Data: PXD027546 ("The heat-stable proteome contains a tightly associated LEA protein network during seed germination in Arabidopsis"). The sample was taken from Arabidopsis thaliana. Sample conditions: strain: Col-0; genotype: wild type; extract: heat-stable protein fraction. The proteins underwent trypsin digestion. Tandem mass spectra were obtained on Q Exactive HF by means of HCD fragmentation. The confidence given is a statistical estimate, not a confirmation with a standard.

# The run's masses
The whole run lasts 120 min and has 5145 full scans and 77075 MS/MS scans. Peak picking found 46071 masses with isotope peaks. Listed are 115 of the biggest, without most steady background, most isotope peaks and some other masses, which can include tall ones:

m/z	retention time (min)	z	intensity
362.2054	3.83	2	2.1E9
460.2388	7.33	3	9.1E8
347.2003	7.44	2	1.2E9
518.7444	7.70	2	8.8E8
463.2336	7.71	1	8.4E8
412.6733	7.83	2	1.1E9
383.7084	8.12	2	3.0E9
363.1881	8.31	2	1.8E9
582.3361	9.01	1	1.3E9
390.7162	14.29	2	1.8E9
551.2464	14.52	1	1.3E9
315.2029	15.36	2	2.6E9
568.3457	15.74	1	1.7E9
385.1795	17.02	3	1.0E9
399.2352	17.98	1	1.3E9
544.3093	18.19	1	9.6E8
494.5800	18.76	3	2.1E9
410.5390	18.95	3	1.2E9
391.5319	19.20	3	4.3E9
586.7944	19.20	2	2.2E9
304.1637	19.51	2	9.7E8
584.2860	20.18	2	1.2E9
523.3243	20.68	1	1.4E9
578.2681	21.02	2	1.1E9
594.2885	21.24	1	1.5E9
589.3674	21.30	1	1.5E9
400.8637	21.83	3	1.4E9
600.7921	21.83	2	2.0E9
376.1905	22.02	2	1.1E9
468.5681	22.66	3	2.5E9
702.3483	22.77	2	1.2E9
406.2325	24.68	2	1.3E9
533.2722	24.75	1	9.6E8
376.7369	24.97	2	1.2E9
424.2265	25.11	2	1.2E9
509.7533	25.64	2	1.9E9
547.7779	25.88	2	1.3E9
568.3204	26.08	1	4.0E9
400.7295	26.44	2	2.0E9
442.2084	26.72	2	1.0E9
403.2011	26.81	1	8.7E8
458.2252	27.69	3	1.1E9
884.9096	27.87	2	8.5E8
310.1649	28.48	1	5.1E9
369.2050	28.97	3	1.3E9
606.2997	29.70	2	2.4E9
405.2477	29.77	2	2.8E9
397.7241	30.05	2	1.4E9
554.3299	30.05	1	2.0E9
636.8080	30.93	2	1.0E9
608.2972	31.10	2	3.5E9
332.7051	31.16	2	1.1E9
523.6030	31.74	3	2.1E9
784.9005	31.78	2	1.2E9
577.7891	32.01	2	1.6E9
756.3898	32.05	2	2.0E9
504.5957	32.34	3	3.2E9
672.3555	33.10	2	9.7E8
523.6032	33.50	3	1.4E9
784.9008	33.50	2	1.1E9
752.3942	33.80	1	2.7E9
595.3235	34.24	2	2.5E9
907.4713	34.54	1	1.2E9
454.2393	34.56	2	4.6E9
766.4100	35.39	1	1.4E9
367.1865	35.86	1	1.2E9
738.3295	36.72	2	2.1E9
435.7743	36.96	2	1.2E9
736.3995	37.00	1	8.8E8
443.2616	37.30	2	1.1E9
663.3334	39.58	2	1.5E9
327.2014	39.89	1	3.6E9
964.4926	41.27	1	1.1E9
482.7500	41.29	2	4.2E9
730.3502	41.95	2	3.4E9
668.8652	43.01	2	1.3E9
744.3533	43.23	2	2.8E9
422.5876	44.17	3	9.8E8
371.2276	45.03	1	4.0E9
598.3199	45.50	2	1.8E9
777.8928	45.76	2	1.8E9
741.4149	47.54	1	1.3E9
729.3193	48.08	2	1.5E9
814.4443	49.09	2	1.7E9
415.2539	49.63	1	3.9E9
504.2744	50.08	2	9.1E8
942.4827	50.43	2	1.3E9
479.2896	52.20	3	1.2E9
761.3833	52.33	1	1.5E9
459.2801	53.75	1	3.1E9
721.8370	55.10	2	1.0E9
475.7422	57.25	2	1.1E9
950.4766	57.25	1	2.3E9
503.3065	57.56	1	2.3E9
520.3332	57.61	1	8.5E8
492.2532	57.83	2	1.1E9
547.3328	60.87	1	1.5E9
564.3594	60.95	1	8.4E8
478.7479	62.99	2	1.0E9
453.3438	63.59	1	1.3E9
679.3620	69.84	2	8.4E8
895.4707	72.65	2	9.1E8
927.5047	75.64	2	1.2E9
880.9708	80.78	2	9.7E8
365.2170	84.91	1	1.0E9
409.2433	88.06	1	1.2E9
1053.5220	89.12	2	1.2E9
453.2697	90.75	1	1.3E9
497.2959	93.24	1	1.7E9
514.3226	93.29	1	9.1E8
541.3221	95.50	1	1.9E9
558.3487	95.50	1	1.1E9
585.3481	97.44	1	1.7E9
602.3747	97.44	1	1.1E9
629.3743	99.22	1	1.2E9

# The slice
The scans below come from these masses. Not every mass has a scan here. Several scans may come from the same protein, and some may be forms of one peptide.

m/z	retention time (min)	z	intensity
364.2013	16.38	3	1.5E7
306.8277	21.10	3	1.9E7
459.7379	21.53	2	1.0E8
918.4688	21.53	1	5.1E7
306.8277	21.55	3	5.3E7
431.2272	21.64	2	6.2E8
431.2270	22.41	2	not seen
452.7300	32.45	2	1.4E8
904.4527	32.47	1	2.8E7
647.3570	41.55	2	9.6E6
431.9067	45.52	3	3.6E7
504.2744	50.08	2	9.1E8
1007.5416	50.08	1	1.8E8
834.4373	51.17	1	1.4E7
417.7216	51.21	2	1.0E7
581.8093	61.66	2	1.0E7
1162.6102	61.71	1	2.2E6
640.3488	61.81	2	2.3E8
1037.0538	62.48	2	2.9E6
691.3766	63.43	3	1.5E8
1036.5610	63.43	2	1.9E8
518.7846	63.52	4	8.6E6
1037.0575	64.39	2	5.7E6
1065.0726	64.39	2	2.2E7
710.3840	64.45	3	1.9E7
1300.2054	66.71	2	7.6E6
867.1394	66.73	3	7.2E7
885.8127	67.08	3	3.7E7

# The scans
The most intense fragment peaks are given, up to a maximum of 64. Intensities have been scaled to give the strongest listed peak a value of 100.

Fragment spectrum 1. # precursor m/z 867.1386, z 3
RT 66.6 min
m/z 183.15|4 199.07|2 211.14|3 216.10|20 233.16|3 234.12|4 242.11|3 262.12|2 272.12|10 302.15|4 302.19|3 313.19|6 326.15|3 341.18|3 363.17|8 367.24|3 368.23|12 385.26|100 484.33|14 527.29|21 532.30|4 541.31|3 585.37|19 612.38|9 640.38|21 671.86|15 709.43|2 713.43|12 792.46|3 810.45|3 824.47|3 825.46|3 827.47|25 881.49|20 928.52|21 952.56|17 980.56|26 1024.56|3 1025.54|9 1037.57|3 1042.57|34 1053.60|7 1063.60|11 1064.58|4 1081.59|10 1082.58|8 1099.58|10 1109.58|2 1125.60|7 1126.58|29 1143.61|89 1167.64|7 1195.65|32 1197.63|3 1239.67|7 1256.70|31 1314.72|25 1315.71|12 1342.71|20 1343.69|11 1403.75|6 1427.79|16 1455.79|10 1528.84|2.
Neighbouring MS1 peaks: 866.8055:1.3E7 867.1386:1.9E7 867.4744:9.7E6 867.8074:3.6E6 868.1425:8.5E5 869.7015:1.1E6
Assigned peaks: y3 385.26; y4 484.33; y5 585.37; y6 713.43; y7 827.47; y8 928.52; y9 1042.57; y10 1143.61; y11 1256.70; y12 1403.75; b3 272.12; b5 527.29; b6 640.38; b8 824.47; b9 881.49; b10 980.56; b11 1081.59; b11²⁺ 541.31; b12 1195.65; b13 1342.71; b13²⁺ 671.86; b14 1455.79; y3-H2O 367.24; y3-NH3 368.23; y7-NH3 810.45; y9-H2O 1024.56; y9-NH3 1025.54; y10-H2O 1125.60; y10-NH3 1126.58; y11-NH3 1239.67; b11-H2O 1063.60; b11-NH3 1064.58; b11-H2O²⁺ 532.30; a6 612.38; a10 952.56; a12 1167.64; a13 1314.72; internal IP-CO 183.15; internal IP 211.14; internal TN 216.10; internal NF-CO 234.12; internal PSG 242.11; internal NF 262.12; internal PSGV 341.18; internal TNF 363.17
Candidates, best first:
1) GDVVRIPSGVTNFITNTNQTVPLR picked at isotope +1 [firm]

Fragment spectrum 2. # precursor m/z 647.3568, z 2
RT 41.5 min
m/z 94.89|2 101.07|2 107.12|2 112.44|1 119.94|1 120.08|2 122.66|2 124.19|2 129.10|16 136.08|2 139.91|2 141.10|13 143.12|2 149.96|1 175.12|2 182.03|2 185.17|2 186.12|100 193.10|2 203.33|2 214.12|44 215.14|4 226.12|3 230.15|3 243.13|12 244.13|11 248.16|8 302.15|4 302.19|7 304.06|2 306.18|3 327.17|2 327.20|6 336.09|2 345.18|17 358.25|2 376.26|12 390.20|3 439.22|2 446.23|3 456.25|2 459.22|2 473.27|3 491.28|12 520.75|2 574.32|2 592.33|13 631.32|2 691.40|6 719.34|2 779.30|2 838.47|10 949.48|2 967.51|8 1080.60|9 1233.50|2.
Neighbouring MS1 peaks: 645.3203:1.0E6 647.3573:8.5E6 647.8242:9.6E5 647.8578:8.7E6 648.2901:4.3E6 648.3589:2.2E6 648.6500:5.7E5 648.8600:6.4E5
Assigned peaks: y2 248.16; y3 376.26; y4 491.28; y5 592.33; y6 691.40; y7 838.47; y8 967.51; y9 1080.60; b2 214.12; b3 327.20; b4 456.25; y1-H2O 129.10; y2-H2O 230.15; y3-H2O 358.25; y4-H2O 473.27; y5-H2O 574.32; a2 186.12; internal IE-CO 215.14; internal IE 243.13; internal DK 244.13; internal TDK-H2O 327.17; internal TDK 345.18; internal IEF 390.20; imm F 120.08
Candidates, best first:
1) [Carbamidomethyl]-GVIEFVTDKTK [fair]

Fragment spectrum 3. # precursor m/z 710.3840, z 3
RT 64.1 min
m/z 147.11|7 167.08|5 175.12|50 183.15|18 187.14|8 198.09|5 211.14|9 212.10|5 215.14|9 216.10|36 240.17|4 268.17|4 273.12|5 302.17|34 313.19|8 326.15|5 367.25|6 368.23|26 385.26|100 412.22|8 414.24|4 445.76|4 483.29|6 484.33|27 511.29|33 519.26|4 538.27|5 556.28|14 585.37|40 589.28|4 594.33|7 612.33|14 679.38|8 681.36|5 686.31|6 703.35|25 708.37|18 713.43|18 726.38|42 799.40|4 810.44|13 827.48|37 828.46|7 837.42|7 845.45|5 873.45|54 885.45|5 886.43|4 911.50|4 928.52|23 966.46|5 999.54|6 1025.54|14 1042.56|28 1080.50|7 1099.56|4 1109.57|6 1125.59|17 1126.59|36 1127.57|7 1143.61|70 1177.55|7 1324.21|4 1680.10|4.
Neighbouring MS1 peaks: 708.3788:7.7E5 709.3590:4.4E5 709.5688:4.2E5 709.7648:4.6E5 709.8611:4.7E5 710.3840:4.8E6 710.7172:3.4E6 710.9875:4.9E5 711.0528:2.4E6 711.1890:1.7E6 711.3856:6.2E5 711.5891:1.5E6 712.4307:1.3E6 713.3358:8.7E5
Assigned peaks: y1 175.12; y3 385.26; y4 484.33; y5 585.37; y6 713.43; y7 827.48; y7²⁺ 414.24; y8 928.52; y9 1042.56; y10 1143.61; b2 268.17; b4 412.22; b5 511.29; b6 612.33; b7 726.38; b8 873.45; y3-H2O 367.25; y3-NH3 368.23; y7-NH3 810.44; y8-NH3 911.50; y9-NH3 1025.54; y10-H2O 1125.59; y10-NH3 1126.59; b6-H2O 594.33; b7-H2O 708.37; a2 240.17; a8 845.45; internal PL-CO 183.15; internal IT-CO 187.14; internal TN-H2O 198.09; internal PL 211.14; internal IT 215.14; internal TN 216.10; internal PSGVTN 556.28
Candidates, best first:
1) [Carbamidomethyl]-IPSGVTNFITNTNQTVPLR [fair]

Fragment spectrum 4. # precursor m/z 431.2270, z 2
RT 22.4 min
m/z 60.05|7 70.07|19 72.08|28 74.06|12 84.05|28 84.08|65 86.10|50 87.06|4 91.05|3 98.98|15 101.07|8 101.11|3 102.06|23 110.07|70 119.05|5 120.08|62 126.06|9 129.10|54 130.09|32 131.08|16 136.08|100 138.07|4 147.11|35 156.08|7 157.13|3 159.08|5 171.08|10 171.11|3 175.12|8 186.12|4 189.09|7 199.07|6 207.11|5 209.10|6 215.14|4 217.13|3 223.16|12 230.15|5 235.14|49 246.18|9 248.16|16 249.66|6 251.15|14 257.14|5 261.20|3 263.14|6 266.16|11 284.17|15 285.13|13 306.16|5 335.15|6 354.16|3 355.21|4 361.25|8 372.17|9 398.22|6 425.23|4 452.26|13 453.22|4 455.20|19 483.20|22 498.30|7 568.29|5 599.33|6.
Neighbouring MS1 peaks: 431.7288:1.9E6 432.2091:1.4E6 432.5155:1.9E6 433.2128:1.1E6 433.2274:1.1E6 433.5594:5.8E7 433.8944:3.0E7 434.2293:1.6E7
Assigned peaks: y1 147.11; y2 248.16; y3 361.25; y4 498.30; y4²⁺ 249.66; y1-H2O 129.10; y1-NH3 130.09; y2-H2O 230.15; b2-H2O 199.07; b4-H2O 483.20; a1 102.06; a2 189.09; internal SFH-H2O 354.16; internal SFH 372.17; internal FHI 398.22; imm S 60.05; imm T 74.06; imm E-H2O 84.05; imm K-NH3 84.08; imm L/I 86.10; imm K 101.11; imm H 110.07; imm F 120.08
Candidates, best first:
1) ESFHITK [good]

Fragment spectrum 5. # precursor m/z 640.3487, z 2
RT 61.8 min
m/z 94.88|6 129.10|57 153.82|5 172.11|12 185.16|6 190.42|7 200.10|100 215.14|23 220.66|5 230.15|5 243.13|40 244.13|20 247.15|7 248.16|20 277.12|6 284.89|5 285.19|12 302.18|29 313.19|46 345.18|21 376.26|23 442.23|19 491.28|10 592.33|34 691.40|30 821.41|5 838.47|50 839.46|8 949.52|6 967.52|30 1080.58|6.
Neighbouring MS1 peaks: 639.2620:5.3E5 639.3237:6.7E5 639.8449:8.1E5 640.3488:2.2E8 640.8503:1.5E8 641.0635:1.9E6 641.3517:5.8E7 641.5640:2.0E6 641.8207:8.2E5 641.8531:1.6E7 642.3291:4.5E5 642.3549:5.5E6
Assigned peaks: y2 248.16; y3 376.26; y4 491.28; y5 592.33; y6 691.40; y7 838.47; y8 967.52; y9 1080.58; b2 200.10; b3 313.19; b4 442.23; y1-H2O 129.10; y2-H2O 230.15; a2 172.11; a3 285.19; internal IE-CO 215.14; internal IE 243.13; internal DK 244.13; internal FV 247.15; internal EF 277.12; internal TDK 345.18
Candidates, best first:
1) [Carbamyl]-GVIEFVTDKTK [good]

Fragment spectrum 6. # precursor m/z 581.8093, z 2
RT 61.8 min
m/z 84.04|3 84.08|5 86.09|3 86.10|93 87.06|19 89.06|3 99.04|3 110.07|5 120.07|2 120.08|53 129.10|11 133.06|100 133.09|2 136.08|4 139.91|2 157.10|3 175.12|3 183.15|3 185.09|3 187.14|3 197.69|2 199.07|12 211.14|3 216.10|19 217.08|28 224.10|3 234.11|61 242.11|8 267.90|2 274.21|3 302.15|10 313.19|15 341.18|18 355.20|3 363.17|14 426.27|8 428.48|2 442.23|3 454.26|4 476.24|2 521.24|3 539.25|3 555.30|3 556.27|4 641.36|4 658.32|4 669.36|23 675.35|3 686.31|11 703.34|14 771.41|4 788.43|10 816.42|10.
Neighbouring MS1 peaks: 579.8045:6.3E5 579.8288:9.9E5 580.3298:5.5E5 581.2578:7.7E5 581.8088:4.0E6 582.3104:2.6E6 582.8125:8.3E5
Assigned peaks: y1 133.06; y2 234.11; b2 211.14; b4 355.20; b5 454.26; b7 669.36; b8 816.42; y2-H2O 216.10; y2-NH3 217.08; y4-H2O 476.24; a2 183.15; a5 426.27; a7 641.36; a8 788.43; internal GV-CO 129.10; internal GV 157.10; internal PS 185.09; internal PSG-H2O 224.10; internal PSG 242.11; internal PSGV 341.18; internal TNF 363.17; internal PSGVTN 556.27; imm L/I 86.10; imm N 87.06; imm F 120.08
Candidates, best first:
1) IPSGVTNFITN [firm]

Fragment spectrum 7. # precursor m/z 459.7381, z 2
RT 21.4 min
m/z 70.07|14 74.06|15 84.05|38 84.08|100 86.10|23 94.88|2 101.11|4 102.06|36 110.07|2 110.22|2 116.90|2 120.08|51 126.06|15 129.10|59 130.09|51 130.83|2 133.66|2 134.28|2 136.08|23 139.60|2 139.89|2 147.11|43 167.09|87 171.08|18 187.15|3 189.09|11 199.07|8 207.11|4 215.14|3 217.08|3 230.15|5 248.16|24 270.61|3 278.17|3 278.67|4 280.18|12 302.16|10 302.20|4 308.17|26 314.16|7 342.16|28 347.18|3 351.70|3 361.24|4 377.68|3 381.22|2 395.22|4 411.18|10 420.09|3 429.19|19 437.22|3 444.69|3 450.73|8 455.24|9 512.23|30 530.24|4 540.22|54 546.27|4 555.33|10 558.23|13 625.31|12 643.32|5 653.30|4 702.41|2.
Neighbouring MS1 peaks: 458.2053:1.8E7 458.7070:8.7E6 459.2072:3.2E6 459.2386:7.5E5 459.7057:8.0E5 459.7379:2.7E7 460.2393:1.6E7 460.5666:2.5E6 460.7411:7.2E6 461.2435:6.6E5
Against scan 4, the neutral mass is about 57.02 Da heavier. Shared peaks include scan 4's y1, y2 and y3. Moved by the same mass, divided by the ion's charge: that scan's y4 to 555.33, y4²⁺ to 278.17.
Assigned peaks: y1 147.11; y2 248.16; y3 361.24; y4 555.33; y4²⁺ 278.17; y5 702.41; y5²⁺ 351.70; y6²⁺ 395.22; b2 217.08; b4 558.23; y1-H2O 129.10; y1-NH3 130.09; y2-H2O 230.15; b2-H2O 199.07; b4-H2O 540.22; b4-H2O²⁺ 270.61; b5-H2O 653.30; b6-H2O²⁺ 377.68; a1 102.06; a2 189.09; a4 530.24; prec-H2O²⁺ 450.73; internal SFH[Carbamidomethyl]-H2O 411.18; internal SFH[Carbamidomethyl] 429.19; internal FH[Carbamidomethyl]I 455.24; imm T 74.06; imm E-H2O 84.05; imm K-NH3 84.08; imm L/I 86.10; imm K 101.11; imm H 110.07; imm F 120.08
Candidates, best first:
1) ESFH[Carbamidomethyl]ITK [good]

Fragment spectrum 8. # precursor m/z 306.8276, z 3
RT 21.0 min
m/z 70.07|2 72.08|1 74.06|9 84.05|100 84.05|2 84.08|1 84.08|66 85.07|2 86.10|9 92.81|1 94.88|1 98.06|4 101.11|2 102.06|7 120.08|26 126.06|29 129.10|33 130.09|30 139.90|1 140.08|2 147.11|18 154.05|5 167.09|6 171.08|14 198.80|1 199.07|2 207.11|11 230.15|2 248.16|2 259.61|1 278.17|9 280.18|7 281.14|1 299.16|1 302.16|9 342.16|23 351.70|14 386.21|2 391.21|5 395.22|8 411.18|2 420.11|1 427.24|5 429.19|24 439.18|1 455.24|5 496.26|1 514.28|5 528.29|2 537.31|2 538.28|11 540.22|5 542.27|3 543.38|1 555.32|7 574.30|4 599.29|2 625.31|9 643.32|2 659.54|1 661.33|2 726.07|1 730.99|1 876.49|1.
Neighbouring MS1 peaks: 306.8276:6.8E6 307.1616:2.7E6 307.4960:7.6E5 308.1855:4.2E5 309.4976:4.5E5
Same neutral mass as scan 7, in a different charge state and at about the same time. Shared peaks include that scan's y1, y2, y4, y4²⁺, y5²⁺ and y6²⁺.
Assigned peaks: y1 147.11; y1²⁺ 74.06; y2 248.16; y4 555.32; y4²⁺ 278.17; y5²⁺ 351.70; y6²⁺ 395.22; y1-H2O 129.10; y1-NH3 130.09; y2-H2O 230.15; y4-H2O 537.31; y6-H2O²⁺ 386.21; b2-H2O 199.07; b4-H2O 540.22; a1 102.06; internal SFH[Carbamidomethyl]-H2O 411.18; internal SFH[Carbamidomethyl] 429.19; internal FH[Carbamidomethyl]I 455.24; internal SFH[Carbamidomethyl]I 542.27; imm E-H2O 84.05; imm K-NH3 84.08; imm L/I 86.10; imm K 101.11; imm F 120.08
Candidates, best first:
1) ESFH[Carbamidomethyl]ITK [fair]

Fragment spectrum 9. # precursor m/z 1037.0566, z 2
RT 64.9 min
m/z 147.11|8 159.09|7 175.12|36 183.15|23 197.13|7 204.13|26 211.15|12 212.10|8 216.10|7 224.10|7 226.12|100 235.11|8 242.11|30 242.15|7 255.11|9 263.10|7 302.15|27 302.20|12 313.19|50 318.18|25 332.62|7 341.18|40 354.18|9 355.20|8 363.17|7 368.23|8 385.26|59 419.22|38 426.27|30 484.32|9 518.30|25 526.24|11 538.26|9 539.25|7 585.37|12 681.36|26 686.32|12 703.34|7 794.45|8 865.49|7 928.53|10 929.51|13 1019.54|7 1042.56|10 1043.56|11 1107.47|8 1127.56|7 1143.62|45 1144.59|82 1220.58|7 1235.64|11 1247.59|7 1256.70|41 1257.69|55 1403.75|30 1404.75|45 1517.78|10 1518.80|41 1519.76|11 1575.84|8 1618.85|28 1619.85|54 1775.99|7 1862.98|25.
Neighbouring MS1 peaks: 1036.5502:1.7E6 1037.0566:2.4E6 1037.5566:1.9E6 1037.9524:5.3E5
Assigned peaks: y1 175.12; y3 385.26; y4 484.32; y5 585.37; y8 928.53; y9 1043.56; y10 1144.59; y11 1257.69; y12 1404.75; y13 1518.80; y14 1619.85; y17 1862.98; b2 211.15; b4 355.20; b9 929.51; y3-NH3 368.23; b11-H2O 1127.56; a2 183.15; internal PSG-H2O 224.10; internal PSG 242.11; internal PSGV 341.18; internal TNF 363.17
Candidates, best first:
1) IPSGVTNFITN[Deamidated]TNQTVPLR [tentative]
2) IPSGVTNFITNTN[Deamidated]QTVPLR [speculative]
3) IPSGVTNFITNTNQ[Deamidated]TVPLR [speculative]

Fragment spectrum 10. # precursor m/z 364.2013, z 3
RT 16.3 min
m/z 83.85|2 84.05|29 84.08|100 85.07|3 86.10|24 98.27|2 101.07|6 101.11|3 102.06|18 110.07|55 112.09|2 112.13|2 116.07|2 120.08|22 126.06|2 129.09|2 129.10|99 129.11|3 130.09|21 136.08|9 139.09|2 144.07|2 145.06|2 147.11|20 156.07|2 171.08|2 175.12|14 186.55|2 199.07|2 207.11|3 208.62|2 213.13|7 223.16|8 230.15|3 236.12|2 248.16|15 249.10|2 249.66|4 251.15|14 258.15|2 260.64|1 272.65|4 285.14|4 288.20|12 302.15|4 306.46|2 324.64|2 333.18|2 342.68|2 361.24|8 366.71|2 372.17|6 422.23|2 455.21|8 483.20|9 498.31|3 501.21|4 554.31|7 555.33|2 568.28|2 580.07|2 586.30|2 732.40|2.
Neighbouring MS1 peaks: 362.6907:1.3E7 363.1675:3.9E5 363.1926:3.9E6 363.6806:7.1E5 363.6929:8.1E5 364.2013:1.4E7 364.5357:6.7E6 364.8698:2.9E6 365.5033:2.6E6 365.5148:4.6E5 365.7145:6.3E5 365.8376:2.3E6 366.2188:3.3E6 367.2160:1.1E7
Compared with scan 4, this peptide measures about 229.14 Da heavier. Shared peaks include scan 4's y1, y2, y3, y4 and y4²⁺.
Assigned peaks: y1 147.11; y2 248.16; y3 361.24; y4 498.31; y4²⁺ 249.66; y6 732.40; y6²⁺ 366.71; b2 230.15; b7²⁺ 422.23; y1-H2O 129.10; y1-NH3 130.09; y2-NH3²⁺ 116.07; internal SFH 372.17; imm E-H2O 84.05; imm K-NH3 84.08; imm L/I 86.10; imm K 101.11; imm E 102.06; imm H 110.07; imm F 120.08
Candidates, best first:
1) TKESFHITK [firm]

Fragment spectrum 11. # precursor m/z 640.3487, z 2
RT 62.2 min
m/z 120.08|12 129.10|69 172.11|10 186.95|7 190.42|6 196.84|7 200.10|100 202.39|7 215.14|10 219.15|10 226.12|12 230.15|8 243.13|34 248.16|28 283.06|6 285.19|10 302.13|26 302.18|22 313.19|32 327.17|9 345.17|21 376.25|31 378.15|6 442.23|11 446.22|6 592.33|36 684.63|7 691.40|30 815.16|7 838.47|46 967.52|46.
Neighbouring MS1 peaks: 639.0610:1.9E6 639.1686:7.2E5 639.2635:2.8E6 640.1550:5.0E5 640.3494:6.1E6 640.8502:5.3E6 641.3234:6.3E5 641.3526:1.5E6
Same precursor as scan 5 and at about the same time. Recurring here: scan 5's b3, b4, y2, y3, y5, y6, y7 and y8.
Assigned peaks: y2 248.16; y3 376.25; y5 592.33; y6 691.40; y7 838.47; y8 967.52; b2 200.10; b3 313.19; b4 442.23; y1-H2O 129.10; y2-H2O 230.15; a2 172.11; a3 285.19; internal IE-CO 215.14; internal IE 243.13; internal TDKT 446.22; imm F 120.08
Candidates, best first:
1) [Carbamyl]-GVIEFVTDKTK [good]

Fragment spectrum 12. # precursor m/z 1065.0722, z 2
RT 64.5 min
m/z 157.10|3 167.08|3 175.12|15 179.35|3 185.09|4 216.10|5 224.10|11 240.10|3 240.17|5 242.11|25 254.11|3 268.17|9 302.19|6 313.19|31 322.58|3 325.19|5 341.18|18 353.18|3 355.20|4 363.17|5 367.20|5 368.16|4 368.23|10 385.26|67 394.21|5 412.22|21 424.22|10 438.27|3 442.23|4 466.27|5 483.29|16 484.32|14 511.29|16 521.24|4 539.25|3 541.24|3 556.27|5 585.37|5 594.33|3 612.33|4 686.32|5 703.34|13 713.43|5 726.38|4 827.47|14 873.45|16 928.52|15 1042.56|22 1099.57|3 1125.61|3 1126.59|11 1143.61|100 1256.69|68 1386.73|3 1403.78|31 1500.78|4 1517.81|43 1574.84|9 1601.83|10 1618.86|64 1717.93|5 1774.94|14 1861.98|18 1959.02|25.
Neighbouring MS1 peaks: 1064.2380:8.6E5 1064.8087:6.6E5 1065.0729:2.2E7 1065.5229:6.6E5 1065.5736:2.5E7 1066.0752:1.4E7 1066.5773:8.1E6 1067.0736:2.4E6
Assigned peaks: y1 175.12; y3 385.26; y4 484.32; y5 585.37; y6 713.43; y7 827.47; y8 928.52; y9 1042.56; y10 1143.61; y11 1256.69; y12 1403.78; y13 1517.81; y14 1618.86; y15 1717.93; y16 1774.94; y17 1861.98; y18 1959.02; b2 268.17; b3 355.20; b4 412.22; b5 511.29; b6 612.33; b7 726.38; b8 873.45; y3-NH3 368.23; y10-H2O 1125.61; y10-NH3 1126.59; y12-NH3 1386.73; y13-NH3 1500.78; y14-NH3 1601.83; b4-H2O 394.21; b6-H2O 594.33; a2 240.17; a5 483.29; internal GV 157.10; internal PS-H2O 167.08; internal PS 185.09; internal TN 216.10; internal PSG-H2O 224.10; internal PSG 242.11; internal PSGV 341.18; internal TNF 363.17; internal PSGVT 442.23; internal PSGVTN 556.27
Candidates, best first:
1) [Carbamidomethyl]-IPSGVTNFITNTNQTVPLR [good]

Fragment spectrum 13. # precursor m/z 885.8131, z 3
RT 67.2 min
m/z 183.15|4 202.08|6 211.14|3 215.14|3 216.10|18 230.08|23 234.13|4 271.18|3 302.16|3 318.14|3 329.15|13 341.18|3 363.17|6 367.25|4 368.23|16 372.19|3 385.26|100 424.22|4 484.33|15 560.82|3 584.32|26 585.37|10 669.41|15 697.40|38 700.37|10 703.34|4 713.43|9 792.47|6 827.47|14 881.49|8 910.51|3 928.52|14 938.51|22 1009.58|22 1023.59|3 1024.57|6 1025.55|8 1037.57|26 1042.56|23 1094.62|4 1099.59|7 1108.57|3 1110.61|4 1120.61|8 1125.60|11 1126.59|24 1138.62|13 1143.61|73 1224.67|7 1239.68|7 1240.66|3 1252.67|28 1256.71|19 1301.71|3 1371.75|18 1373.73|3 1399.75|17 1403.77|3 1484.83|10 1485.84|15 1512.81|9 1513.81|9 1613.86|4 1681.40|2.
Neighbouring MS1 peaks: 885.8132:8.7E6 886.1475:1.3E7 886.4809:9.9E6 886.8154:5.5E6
Against scan 12, the neutral mass is about 526.29 Da heavier. Recurring here: scan 12's y5, y6, y7, y8, y9, y10, y11 and y12. Shifted by that mass: scan 12's b3 to 881.49 (b8 here), b4 to 938.51 (b9 here), b5 to 1037.57 (b10 here), b6 to 1138.62 (b11 here), b7 to 1252.67 (b12 here).
Assigned peaks: y3 385.26; y4 484.33; y5 585.37; y6 713.43; y7 827.47; y8 928.52; y9 1042.56; y10 1143.61; y11 1256.71; y12 1403.77; b2 230.08; b3 329.15; b5 584.32; b6 697.40; b8 881.49; b9 938.51; b10 1037.57; b11 1138.62; b12 1252.67; b13 1399.75; b13²⁺ 700.37; b14 1512.81; b15 1613.86; y2-NH3 271.18; y3-H2O 367.25; y3-NH3 368.23; y8-H2O 910.51; y9-H2O 1024.57; y9-NH3 1025.55; y10-H2O 1125.60; y10-NH3 1126.59; y11-NH3 1239.68; b11-H2O 1120.61; b11-H2O²⁺ 560.82; a2 202.08; a6 669.41; a10 1009.58; a12 1224.67; a13 1371.75; a14 1484.83; internal IP-CO 183.15; internal IP 211.14; internal IT 215.14; internal TN 216.10; internal PSGV 341.18; internal TNF 363.17; internal GVTN 372.19; a14+i 1485.84; b14+i 1513.81
Candidates, best first:
1) [Carbamidomethyl]-GDVVRIPSGVTNFITNTNQTVPLR [fair]
2) GD[Carbamidomethyl]VVRIPSGVTNFITNTNQTVPLR [speculative]

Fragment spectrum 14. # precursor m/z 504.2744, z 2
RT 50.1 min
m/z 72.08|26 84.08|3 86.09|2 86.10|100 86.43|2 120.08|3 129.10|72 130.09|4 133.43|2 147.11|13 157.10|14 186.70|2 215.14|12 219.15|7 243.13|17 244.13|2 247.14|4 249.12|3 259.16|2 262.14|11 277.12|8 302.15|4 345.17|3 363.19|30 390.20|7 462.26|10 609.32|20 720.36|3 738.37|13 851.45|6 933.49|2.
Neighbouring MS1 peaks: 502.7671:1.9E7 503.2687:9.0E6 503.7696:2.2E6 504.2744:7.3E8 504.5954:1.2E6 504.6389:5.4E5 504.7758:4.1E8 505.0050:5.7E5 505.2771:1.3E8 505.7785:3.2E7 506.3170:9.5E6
Assigned peaks: y1 147.11; y2 262.14; y3 363.19; y4 462.26; y5 609.32; y6 738.37; y7 851.45; b2 157.10; y1-NH3 130.09; y2-H2O 244.13; y3-H2O 345.17; y6-H2O 720.36; y8-NH3 933.49; a2 129.10; internal IE-CO 215.14; internal FV-CO 219.15; internal IE 243.13; internal FV 247.14; internal EF-CO 249.12; internal EF 277.12; internal IEF 390.20; imm V 72.08; imm K-NH3 84.08; imm L/I 86.10; imm F 120.08
Candidates, best first:
1) GVIEFVTDK [firm]

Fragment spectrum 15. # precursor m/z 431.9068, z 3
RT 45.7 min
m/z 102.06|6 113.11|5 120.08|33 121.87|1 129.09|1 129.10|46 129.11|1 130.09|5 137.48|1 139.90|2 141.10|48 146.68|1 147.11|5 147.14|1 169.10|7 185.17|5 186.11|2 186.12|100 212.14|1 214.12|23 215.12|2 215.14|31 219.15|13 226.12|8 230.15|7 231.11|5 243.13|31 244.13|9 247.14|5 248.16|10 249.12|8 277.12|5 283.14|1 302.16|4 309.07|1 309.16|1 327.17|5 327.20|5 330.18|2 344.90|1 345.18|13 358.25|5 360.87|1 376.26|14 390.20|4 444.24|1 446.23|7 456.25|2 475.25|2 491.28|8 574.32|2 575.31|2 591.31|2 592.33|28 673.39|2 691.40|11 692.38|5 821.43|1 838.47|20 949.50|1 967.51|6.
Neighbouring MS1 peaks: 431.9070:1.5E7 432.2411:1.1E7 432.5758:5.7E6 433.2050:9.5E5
Relative to scan 5, the neutral mass is about 14.02 Da heavier. Shared peaks include that scan's y2, y3, y4, y5, y6, y7 and y8. Shifted by that mass: that scan's b2 to 214.12, b3 to 327.20, b4 to 456.25.
Assigned peaks: y1 147.11; y2 248.16; y3 376.26; y4 491.28; y5 592.33; y6 691.40; y7 838.47; y8 967.51; y9³⁺ 360.87; b2 214.12; b3 327.20; b4 456.25; y1-H2O 129.10; y1-NH3 130.09; y2-H2O 230.15; y3-H2O 358.25; y5-H2O 574.32; y5-NH3 575.31; y6-H2O 673.39; y7-NH3 821.43; y8-H2O 949.50; y8-H2O²⁺ 475.25; a2 186.12; internal IE-CO 215.14; internal FV-CO 219.15; internal IE 243.13; internal DK 244.13; internal FV 247.14; internal EF-CO 249.12; internal EF 277.12; internal TDK-H2O 327.17; internal TDK 345.18; internal IEF 390.20; internal VTDK 444.24; internal TDKT 446.23; imm E 102.06; imm F 120.08
Candidates, best first:
1) [Carbamidomethyl]-GVIEFVTDKTK [fair]

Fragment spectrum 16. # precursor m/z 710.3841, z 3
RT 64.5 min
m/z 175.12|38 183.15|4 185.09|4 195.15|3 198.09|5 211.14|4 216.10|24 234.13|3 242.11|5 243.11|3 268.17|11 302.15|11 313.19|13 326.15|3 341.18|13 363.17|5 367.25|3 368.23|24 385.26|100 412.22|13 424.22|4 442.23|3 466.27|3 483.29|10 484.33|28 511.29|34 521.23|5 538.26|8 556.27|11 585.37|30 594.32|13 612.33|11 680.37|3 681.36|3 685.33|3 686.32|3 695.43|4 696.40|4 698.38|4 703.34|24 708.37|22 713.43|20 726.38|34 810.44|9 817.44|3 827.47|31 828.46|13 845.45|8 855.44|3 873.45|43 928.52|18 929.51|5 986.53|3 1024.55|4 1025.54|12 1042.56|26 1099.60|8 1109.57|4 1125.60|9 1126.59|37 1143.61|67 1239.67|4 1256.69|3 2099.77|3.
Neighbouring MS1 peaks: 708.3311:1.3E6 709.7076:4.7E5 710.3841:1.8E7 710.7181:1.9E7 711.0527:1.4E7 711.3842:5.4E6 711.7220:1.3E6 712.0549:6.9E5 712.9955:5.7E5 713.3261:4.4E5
The same neutral mass as scan 12, at another charge and at about the same time. Recurring here: that scan's y4, y5, y6, y7, y8, y9, y10 and y11.
Assigned peaks: y1 175.12; y3 385.26; y4 484.33; y5 585.37; y6 713.43; y7 827.47; y8 928.52; y9 1042.56; y10 1143.61; y11 1256.69; b2 268.17; b4 412.22; b5 511.29; b6 612.33; b7 726.38; b8 873.45; b9 986.53; y3-H2O 367.25; y3-NH3 368.23; y6-H2O 695.43; y6-NH3 696.40; y7-NH3 810.44; y9-H2O 1024.55; y9-NH3 1025.54; y10-H2O 1125.60; y10-NH3 1126.59; y11-NH3 1239.67; b6-H2O 594.32; b7-H2O 708.37; b8-H2O 855.44; a5 483.29; a7 698.38; a8 845.45; internal PL-CO 183.15; internal PS 185.09; internal TN-H2O 198.09; internal PL 211.14; internal TN 216.10; internal PSG 242.11; internal NQ 243.11; internal PSGV 341.18; internal TNF 363.17; internal PSGVT 442.23; internal PSGVTN 556.27
Candidates, best first:
1) [Carbamidomethyl]-IPSGVTNFITNTNQTVPLR [fair]

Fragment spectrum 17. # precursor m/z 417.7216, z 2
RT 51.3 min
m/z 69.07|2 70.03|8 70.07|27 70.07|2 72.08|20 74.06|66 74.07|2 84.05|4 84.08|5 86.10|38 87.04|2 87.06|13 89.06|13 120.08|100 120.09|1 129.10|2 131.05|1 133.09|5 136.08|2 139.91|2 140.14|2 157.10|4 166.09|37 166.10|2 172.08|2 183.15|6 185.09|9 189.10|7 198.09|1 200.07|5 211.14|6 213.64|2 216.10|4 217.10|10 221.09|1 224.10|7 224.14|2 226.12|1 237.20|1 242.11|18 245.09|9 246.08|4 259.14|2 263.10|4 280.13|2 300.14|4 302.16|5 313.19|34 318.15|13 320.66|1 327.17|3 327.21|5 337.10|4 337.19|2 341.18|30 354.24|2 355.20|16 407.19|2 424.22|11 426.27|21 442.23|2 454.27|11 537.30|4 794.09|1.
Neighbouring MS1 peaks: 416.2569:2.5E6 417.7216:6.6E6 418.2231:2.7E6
Relative to scan 6, the neutral mass is about 328.18 Da lighter. Shared peaks include scan 6's b2, b4 and b5.
Assigned peaks: y1 166.09; y2 280.13; b2 211.14; b4 355.20; b5 454.27; y2-NH3 263.10; b4-H2O 337.19; b6-H2O 537.30; a2 183.15; a4 327.21; a5 426.27; internal GV-CO 129.10; internal GV 157.10; internal PS 185.09; internal TN-H2O 198.09; internal TN 216.10; internal PSG-H2O 224.10; internal PSG 242.11; internal PSGV 341.18; internal PSGVT 442.23; imm P 70.07; imm V 72.08; imm T 74.06; imm L/I 86.10; imm N 87.06; imm F 120.08
Candidates, best first:
1) IPSGVTNF [firm]

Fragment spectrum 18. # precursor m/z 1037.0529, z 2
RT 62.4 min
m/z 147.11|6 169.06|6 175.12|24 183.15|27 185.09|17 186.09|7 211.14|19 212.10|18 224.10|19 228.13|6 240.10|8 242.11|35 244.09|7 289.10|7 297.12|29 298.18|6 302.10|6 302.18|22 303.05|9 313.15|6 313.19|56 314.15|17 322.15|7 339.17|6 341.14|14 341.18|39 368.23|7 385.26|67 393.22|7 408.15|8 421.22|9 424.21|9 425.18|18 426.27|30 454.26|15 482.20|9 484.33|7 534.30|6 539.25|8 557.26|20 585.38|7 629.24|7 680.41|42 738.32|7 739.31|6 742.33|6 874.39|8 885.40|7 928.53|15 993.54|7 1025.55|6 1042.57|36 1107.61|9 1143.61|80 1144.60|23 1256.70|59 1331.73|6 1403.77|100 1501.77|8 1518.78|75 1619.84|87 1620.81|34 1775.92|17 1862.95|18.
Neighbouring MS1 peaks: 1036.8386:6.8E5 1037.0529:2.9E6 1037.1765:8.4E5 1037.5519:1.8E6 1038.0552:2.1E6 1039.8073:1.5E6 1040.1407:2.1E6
Relative to scan 12, the neutral mass is about 56.04 Da lighter. Shared peaks include scan 12's y3, y4, y5, y8, y9, y10, y11 and y12.
Assigned peaks: y1 175.12; y3 385.26; y4 484.33; y5 585.38; y8 928.53; y9 1042.57; y10 1143.61; y11 1256.70; y12 1403.77; y13 1518.78; y14 1619.84; y16 1775.92; y17 1862.95; b2 211.14; b3 298.18; b5 454.26; y3-NH3 368.23; y9-NH3 1025.55; y13-NH3 1501.77; a2 183.15; a5 426.27; internal PS 185.09; internal PSG-H2O 224.10; internal PSG 242.11; internal PSGV 341.18; internal PSGVTN[Deamidated] 557.26
Candidates, best first:
1) IPSGVTN[Deamidated]FITNTNQTVPLR [firm]

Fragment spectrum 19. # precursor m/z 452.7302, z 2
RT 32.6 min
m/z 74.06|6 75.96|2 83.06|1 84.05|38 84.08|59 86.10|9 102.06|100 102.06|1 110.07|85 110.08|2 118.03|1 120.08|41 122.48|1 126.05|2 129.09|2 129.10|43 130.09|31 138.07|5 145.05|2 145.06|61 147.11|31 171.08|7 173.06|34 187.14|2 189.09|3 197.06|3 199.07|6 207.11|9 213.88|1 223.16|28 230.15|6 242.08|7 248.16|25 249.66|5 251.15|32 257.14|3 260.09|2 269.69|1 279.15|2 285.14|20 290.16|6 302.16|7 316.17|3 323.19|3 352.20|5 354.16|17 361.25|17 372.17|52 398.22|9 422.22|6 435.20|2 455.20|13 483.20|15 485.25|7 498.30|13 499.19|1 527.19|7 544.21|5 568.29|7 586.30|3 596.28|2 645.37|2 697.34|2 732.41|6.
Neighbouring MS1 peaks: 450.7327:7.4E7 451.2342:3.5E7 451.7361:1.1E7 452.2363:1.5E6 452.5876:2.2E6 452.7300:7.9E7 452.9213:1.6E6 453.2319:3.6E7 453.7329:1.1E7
Relative to scan 4, the neutral mass is about 43.01 Da heavier. The peaks in common include that scan's y1, y2, y3, y4 and y4²⁺.
Assigned peaks: y1 147.11; y2 248.16; y3 361.25; y4 498.30; y4²⁺ 249.66; y5 645.37; y5²⁺ 323.19; y6 732.41; b1 173.06; b2 260.09; b4 544.21; y1-H2O 129.10; y1-NH3 130.09; y2-H2O 230.15; b2-H2O 242.08; a1 145.06; internal HI-CO 223.16; internal HI 251.15; internal FH-CO 257.14; internal FH 285.14; internal HIT 352.20; internal SFH-H2O 354.16; internal SFH 372.17; internal FHI 398.22; internal SFHI 485.25; imm T 74.06; imm E-H2O 84.05; imm K-NH3 84.08; imm L/I 86.10; imm E 102.06; imm H 110.07; imm F 120.08
Candidates, best first:
1) [Carbamyl]-ESFHITK [good]

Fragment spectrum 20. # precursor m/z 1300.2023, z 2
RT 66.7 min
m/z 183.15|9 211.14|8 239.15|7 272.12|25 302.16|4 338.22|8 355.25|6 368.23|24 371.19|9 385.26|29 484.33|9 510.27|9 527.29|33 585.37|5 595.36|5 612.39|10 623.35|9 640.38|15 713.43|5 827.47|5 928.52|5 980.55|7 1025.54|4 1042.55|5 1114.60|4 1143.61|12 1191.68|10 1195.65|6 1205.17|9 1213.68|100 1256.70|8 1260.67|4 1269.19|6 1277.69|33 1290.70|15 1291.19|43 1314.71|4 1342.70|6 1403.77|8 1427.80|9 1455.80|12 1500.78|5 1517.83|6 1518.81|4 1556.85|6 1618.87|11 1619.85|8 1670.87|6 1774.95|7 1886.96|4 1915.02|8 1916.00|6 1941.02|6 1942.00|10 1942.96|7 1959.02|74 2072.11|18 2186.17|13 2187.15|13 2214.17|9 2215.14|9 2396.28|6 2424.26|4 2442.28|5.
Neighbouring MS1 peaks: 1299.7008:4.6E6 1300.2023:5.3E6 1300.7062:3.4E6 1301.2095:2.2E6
Assigned peaks: y3 385.26; y4 484.33; y5 585.37; y6 713.43; y7 827.47; y8 928.52; y9 1042.55; y10 1143.61; y11 1256.70; y12 1403.77; y13 1517.83; y14 1618.87; y16 1774.95; y18 1959.02; y19 2072.11; y20²⁺ 1114.60; y22²⁺ 1213.68; b3 272.12; b4 371.19; b5 527.29; b6 640.38; b10 980.55; b12 1195.65; b13 1342.70; b14 1455.80; b15 1556.85; b16 1670.87; b21 2214.17; b23 2424.26; y3-NH3 368.23; y9-NH3 1025.54; y13-NH3 1500.78; y18-H2O 1941.02; y18-NH3 1942.00; y22-NH3²⁺ 1205.17; b5-NH3 510.27; b6-NH3 623.35; a6 612.39; a13 1314.71; a14 1427.80; a21 2186.17; prec-H2O²⁺ 1290.70; prec-NH3²⁺ 1291.19; internal IP-CO 183.15; internal IP 211.14; internal VVR 355.25
Candidates, best first:
1) GDVVRIPSGVTNFITNTNQTVPLR picked at isotope +1 [firm]

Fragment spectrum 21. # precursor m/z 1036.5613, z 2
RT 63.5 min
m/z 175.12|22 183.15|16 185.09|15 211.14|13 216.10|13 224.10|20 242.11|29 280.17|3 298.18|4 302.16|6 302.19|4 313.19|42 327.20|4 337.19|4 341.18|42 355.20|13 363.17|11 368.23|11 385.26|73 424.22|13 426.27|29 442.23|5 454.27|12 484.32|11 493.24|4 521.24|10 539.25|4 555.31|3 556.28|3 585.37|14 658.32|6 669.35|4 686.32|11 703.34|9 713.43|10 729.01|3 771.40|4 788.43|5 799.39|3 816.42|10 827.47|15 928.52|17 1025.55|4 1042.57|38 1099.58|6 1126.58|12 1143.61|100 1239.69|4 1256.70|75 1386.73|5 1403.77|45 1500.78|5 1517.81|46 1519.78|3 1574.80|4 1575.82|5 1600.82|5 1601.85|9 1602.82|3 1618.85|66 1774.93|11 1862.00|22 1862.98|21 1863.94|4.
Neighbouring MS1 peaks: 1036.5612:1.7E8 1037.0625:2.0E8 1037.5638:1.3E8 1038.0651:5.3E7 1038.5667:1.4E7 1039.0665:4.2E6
Against scan 18, this peptide measures about 0.98 Da lighter. Recurring here: scan 18's y3, y4, y5, y8, y9, y10, y11 and y12. Shifted by that mass: that scan's y13 to 1517.81, y14 to 1618.85, y16 to 1774.93.
Assigned peaks: y1 175.12; y3 385.26; y4 484.32; y5 585.37; y6 713.43; y7 827.47; y8 928.52; y9 1042.57; y10 1143.61; y11 1256.70; y12 1403.77; y13 1517.81; y14 1618.85; y16 1774.93; b2 211.14; b3 298.18; b4 355.20; b5 454.27; b6 555.31; b7 669.35; b8 816.42; y3-NH3 368.23; y9-NH3 1025.55; y12-NH3 1386.73; y13-NH3 1500.78; b3-H2O 280.17; b4-H2O 337.19; b8-NH3 799.39; b11-H2O 1126.58; a2 183.15; a4 327.20; a5 426.27; a8 788.43; internal PS 185.09; internal TN 216.10; internal PSG-H2O 224.10; internal PSG 242.11; internal PSGV 341.18; internal TNF 363.17; internal PSGVT 442.23
Candidates, best first:
1) IPSGVTNFITNTNQTVPLR [firm]

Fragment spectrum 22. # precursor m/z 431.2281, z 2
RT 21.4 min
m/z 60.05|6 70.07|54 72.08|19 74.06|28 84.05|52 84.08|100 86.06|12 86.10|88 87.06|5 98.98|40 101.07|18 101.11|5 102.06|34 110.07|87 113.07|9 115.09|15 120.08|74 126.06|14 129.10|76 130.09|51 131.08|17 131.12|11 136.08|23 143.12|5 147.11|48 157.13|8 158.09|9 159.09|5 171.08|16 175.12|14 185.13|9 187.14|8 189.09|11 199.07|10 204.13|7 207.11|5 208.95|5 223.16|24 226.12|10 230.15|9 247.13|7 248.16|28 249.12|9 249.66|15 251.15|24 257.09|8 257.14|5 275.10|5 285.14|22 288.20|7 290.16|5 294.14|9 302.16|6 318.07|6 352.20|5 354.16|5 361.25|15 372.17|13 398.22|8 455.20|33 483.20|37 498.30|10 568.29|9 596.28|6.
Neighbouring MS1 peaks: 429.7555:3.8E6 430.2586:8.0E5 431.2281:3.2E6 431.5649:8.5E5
Same precursor as scan 4. Shared peaks include scan 4's y1, y2, y3, y4 and y4²⁺.
Assigned peaks: y1 147.11; y2 248.16; y3 361.25; y4 498.30; y4²⁺ 249.66; y1-H2O 129.10; y1-NH3 130.09; y2-H2O 230.15; b2-H2O 199.07; b4-H2O 483.20; b5-H2O 596.28; a1 102.06; a2 189.09; internal HIT 352.20; internal SFH-H2O 354.16; internal SFH 372.17; internal FHI 398.22; imm S 60.05; imm T 74.06; imm E-H2O 84.05; imm K-NH3 84.08; imm L/I 86.10; imm K 101.11; imm H 110.07; imm F 120.08
Candidates, best first:
1) ESFHITK [fair]

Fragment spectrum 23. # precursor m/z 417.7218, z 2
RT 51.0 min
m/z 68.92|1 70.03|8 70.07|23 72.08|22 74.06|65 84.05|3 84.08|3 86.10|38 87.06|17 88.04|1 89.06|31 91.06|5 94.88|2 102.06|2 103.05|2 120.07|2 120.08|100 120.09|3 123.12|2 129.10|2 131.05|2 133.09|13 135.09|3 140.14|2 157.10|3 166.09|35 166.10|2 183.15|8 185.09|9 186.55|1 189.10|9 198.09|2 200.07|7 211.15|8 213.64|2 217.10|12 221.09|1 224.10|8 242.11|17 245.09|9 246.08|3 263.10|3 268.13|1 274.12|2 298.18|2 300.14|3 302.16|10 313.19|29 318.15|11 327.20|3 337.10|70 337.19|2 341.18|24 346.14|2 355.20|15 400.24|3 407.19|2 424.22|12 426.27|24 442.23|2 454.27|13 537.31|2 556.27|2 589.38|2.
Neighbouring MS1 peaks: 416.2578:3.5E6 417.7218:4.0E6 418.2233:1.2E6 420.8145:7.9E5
Same precursor as scan 17 and at about the same time. Shared peaks include that scan's b2, b4, b5 and y1.
Assigned peaks: y1 166.09; b2 211.15; b3 298.18; b4 355.20; b5 454.27; y2-NH3 263.10; b4-H2O 337.19; b6-H2O 537.31; a2 183.15; a4 327.20; a5 426.27; internal PSG-H2O 224.10; internal PSG 242.11; internal PSGV 341.18; internal PSGVT 442.23; internal PSGVTN 556.27; imm P 70.07; imm V 72.08; imm T 74.06; imm L/I 86.10; imm N 87.06; imm F 120.08
Candidates, best first:
1) IPSGVTNF [tentative]

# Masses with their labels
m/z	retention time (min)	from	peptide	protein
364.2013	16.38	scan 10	TKESFHITK	PAP85
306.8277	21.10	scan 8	ESFH[Carbamidomethyl]ITK (uncertain)	PAP85, if the peptide is right
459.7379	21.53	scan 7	ESFH[Carbamidomethyl]ITK	PAP85
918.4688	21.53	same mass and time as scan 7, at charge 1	ESFH[Carbamidomethyl]ITK	PAP85
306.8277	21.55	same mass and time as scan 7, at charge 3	ESFH[Carbamidomethyl]ITK	PAP85
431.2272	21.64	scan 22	ESFHITK (uncertain)	PAP85, if the peptide is right
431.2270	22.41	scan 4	ESFHITK	PAP85
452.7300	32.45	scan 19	[Carbamyl]-ESFHITK	PAP85
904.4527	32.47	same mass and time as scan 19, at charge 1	[Carbamyl]-ESFHITK	PAP85
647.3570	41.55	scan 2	[Carbamidomethyl]-GVIEFVTDKTK (uncertain)	PAP85, if the peptide is right
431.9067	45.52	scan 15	[Carbamidomethyl]-GVIEFVTDKTK (uncertain)	PAP85, if the peptide is right
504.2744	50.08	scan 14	GVIEFVTDK	PAP85
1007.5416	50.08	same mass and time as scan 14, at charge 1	GVIEFVTDK	PAP85
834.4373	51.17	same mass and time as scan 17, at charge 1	IPSGVTNF	PAP85
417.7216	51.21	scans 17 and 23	IPSGVTNF	PAP85
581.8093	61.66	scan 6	IPSGVTNFITN	PAP85
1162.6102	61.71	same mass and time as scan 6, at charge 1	IPSGVTNFITN	PAP85
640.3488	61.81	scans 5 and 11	[Carbamyl]-GVIEFVTDKTK	PAP85
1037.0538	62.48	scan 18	IPSGVTN[Deamidated]FITNTNQTVPLR	PAP85
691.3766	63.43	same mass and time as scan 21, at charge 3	IPSGVTNFITNTNQTVPLR	PAP85
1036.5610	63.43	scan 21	IPSGVTNFITNTNQTVPLR	PAP85
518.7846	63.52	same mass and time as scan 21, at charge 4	IPSGVTNFITNTNQTVPLR	PAP85
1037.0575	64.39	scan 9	IPSGVTNFITN[Deamidated]TNQTVPLR (site uncertain)	PAP85
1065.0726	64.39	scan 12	[Carbamidomethyl]-IPSGVTNFITNTNQTVPLR	PAP85
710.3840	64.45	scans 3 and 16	[Carbamidomethyl]-IPSGVTNFITNTNQTVPLR (uncertain)	PAP85, if the peptide is right
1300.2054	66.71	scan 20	GDVVRIPSGVTNFITNTNQTVPLR picked at isotope +1	PAP85
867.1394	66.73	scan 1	GDVVRIPSGVTNFITNTNQTVPLR picked at isotope +1	PAP85
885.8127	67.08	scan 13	[Carbamidomethyl]-GDVVRIPSGVTNFITNTNQTVPLR (uncertain)	PAP85, if the peptide is right

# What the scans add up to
- Scans 1, 4, 5, 6, 7, 9, 10, 11, 12, 14, 17, 18, 19, 20 and 21: 8 peptides of Vicilin-like seed storage protein At3g22640 (PAP85, Q9LUJ7). These scans cover residues 133-174 of its 486 residues. Scans 2, 3, 8, 13, 15, 16, 22 and 23 may belong here too.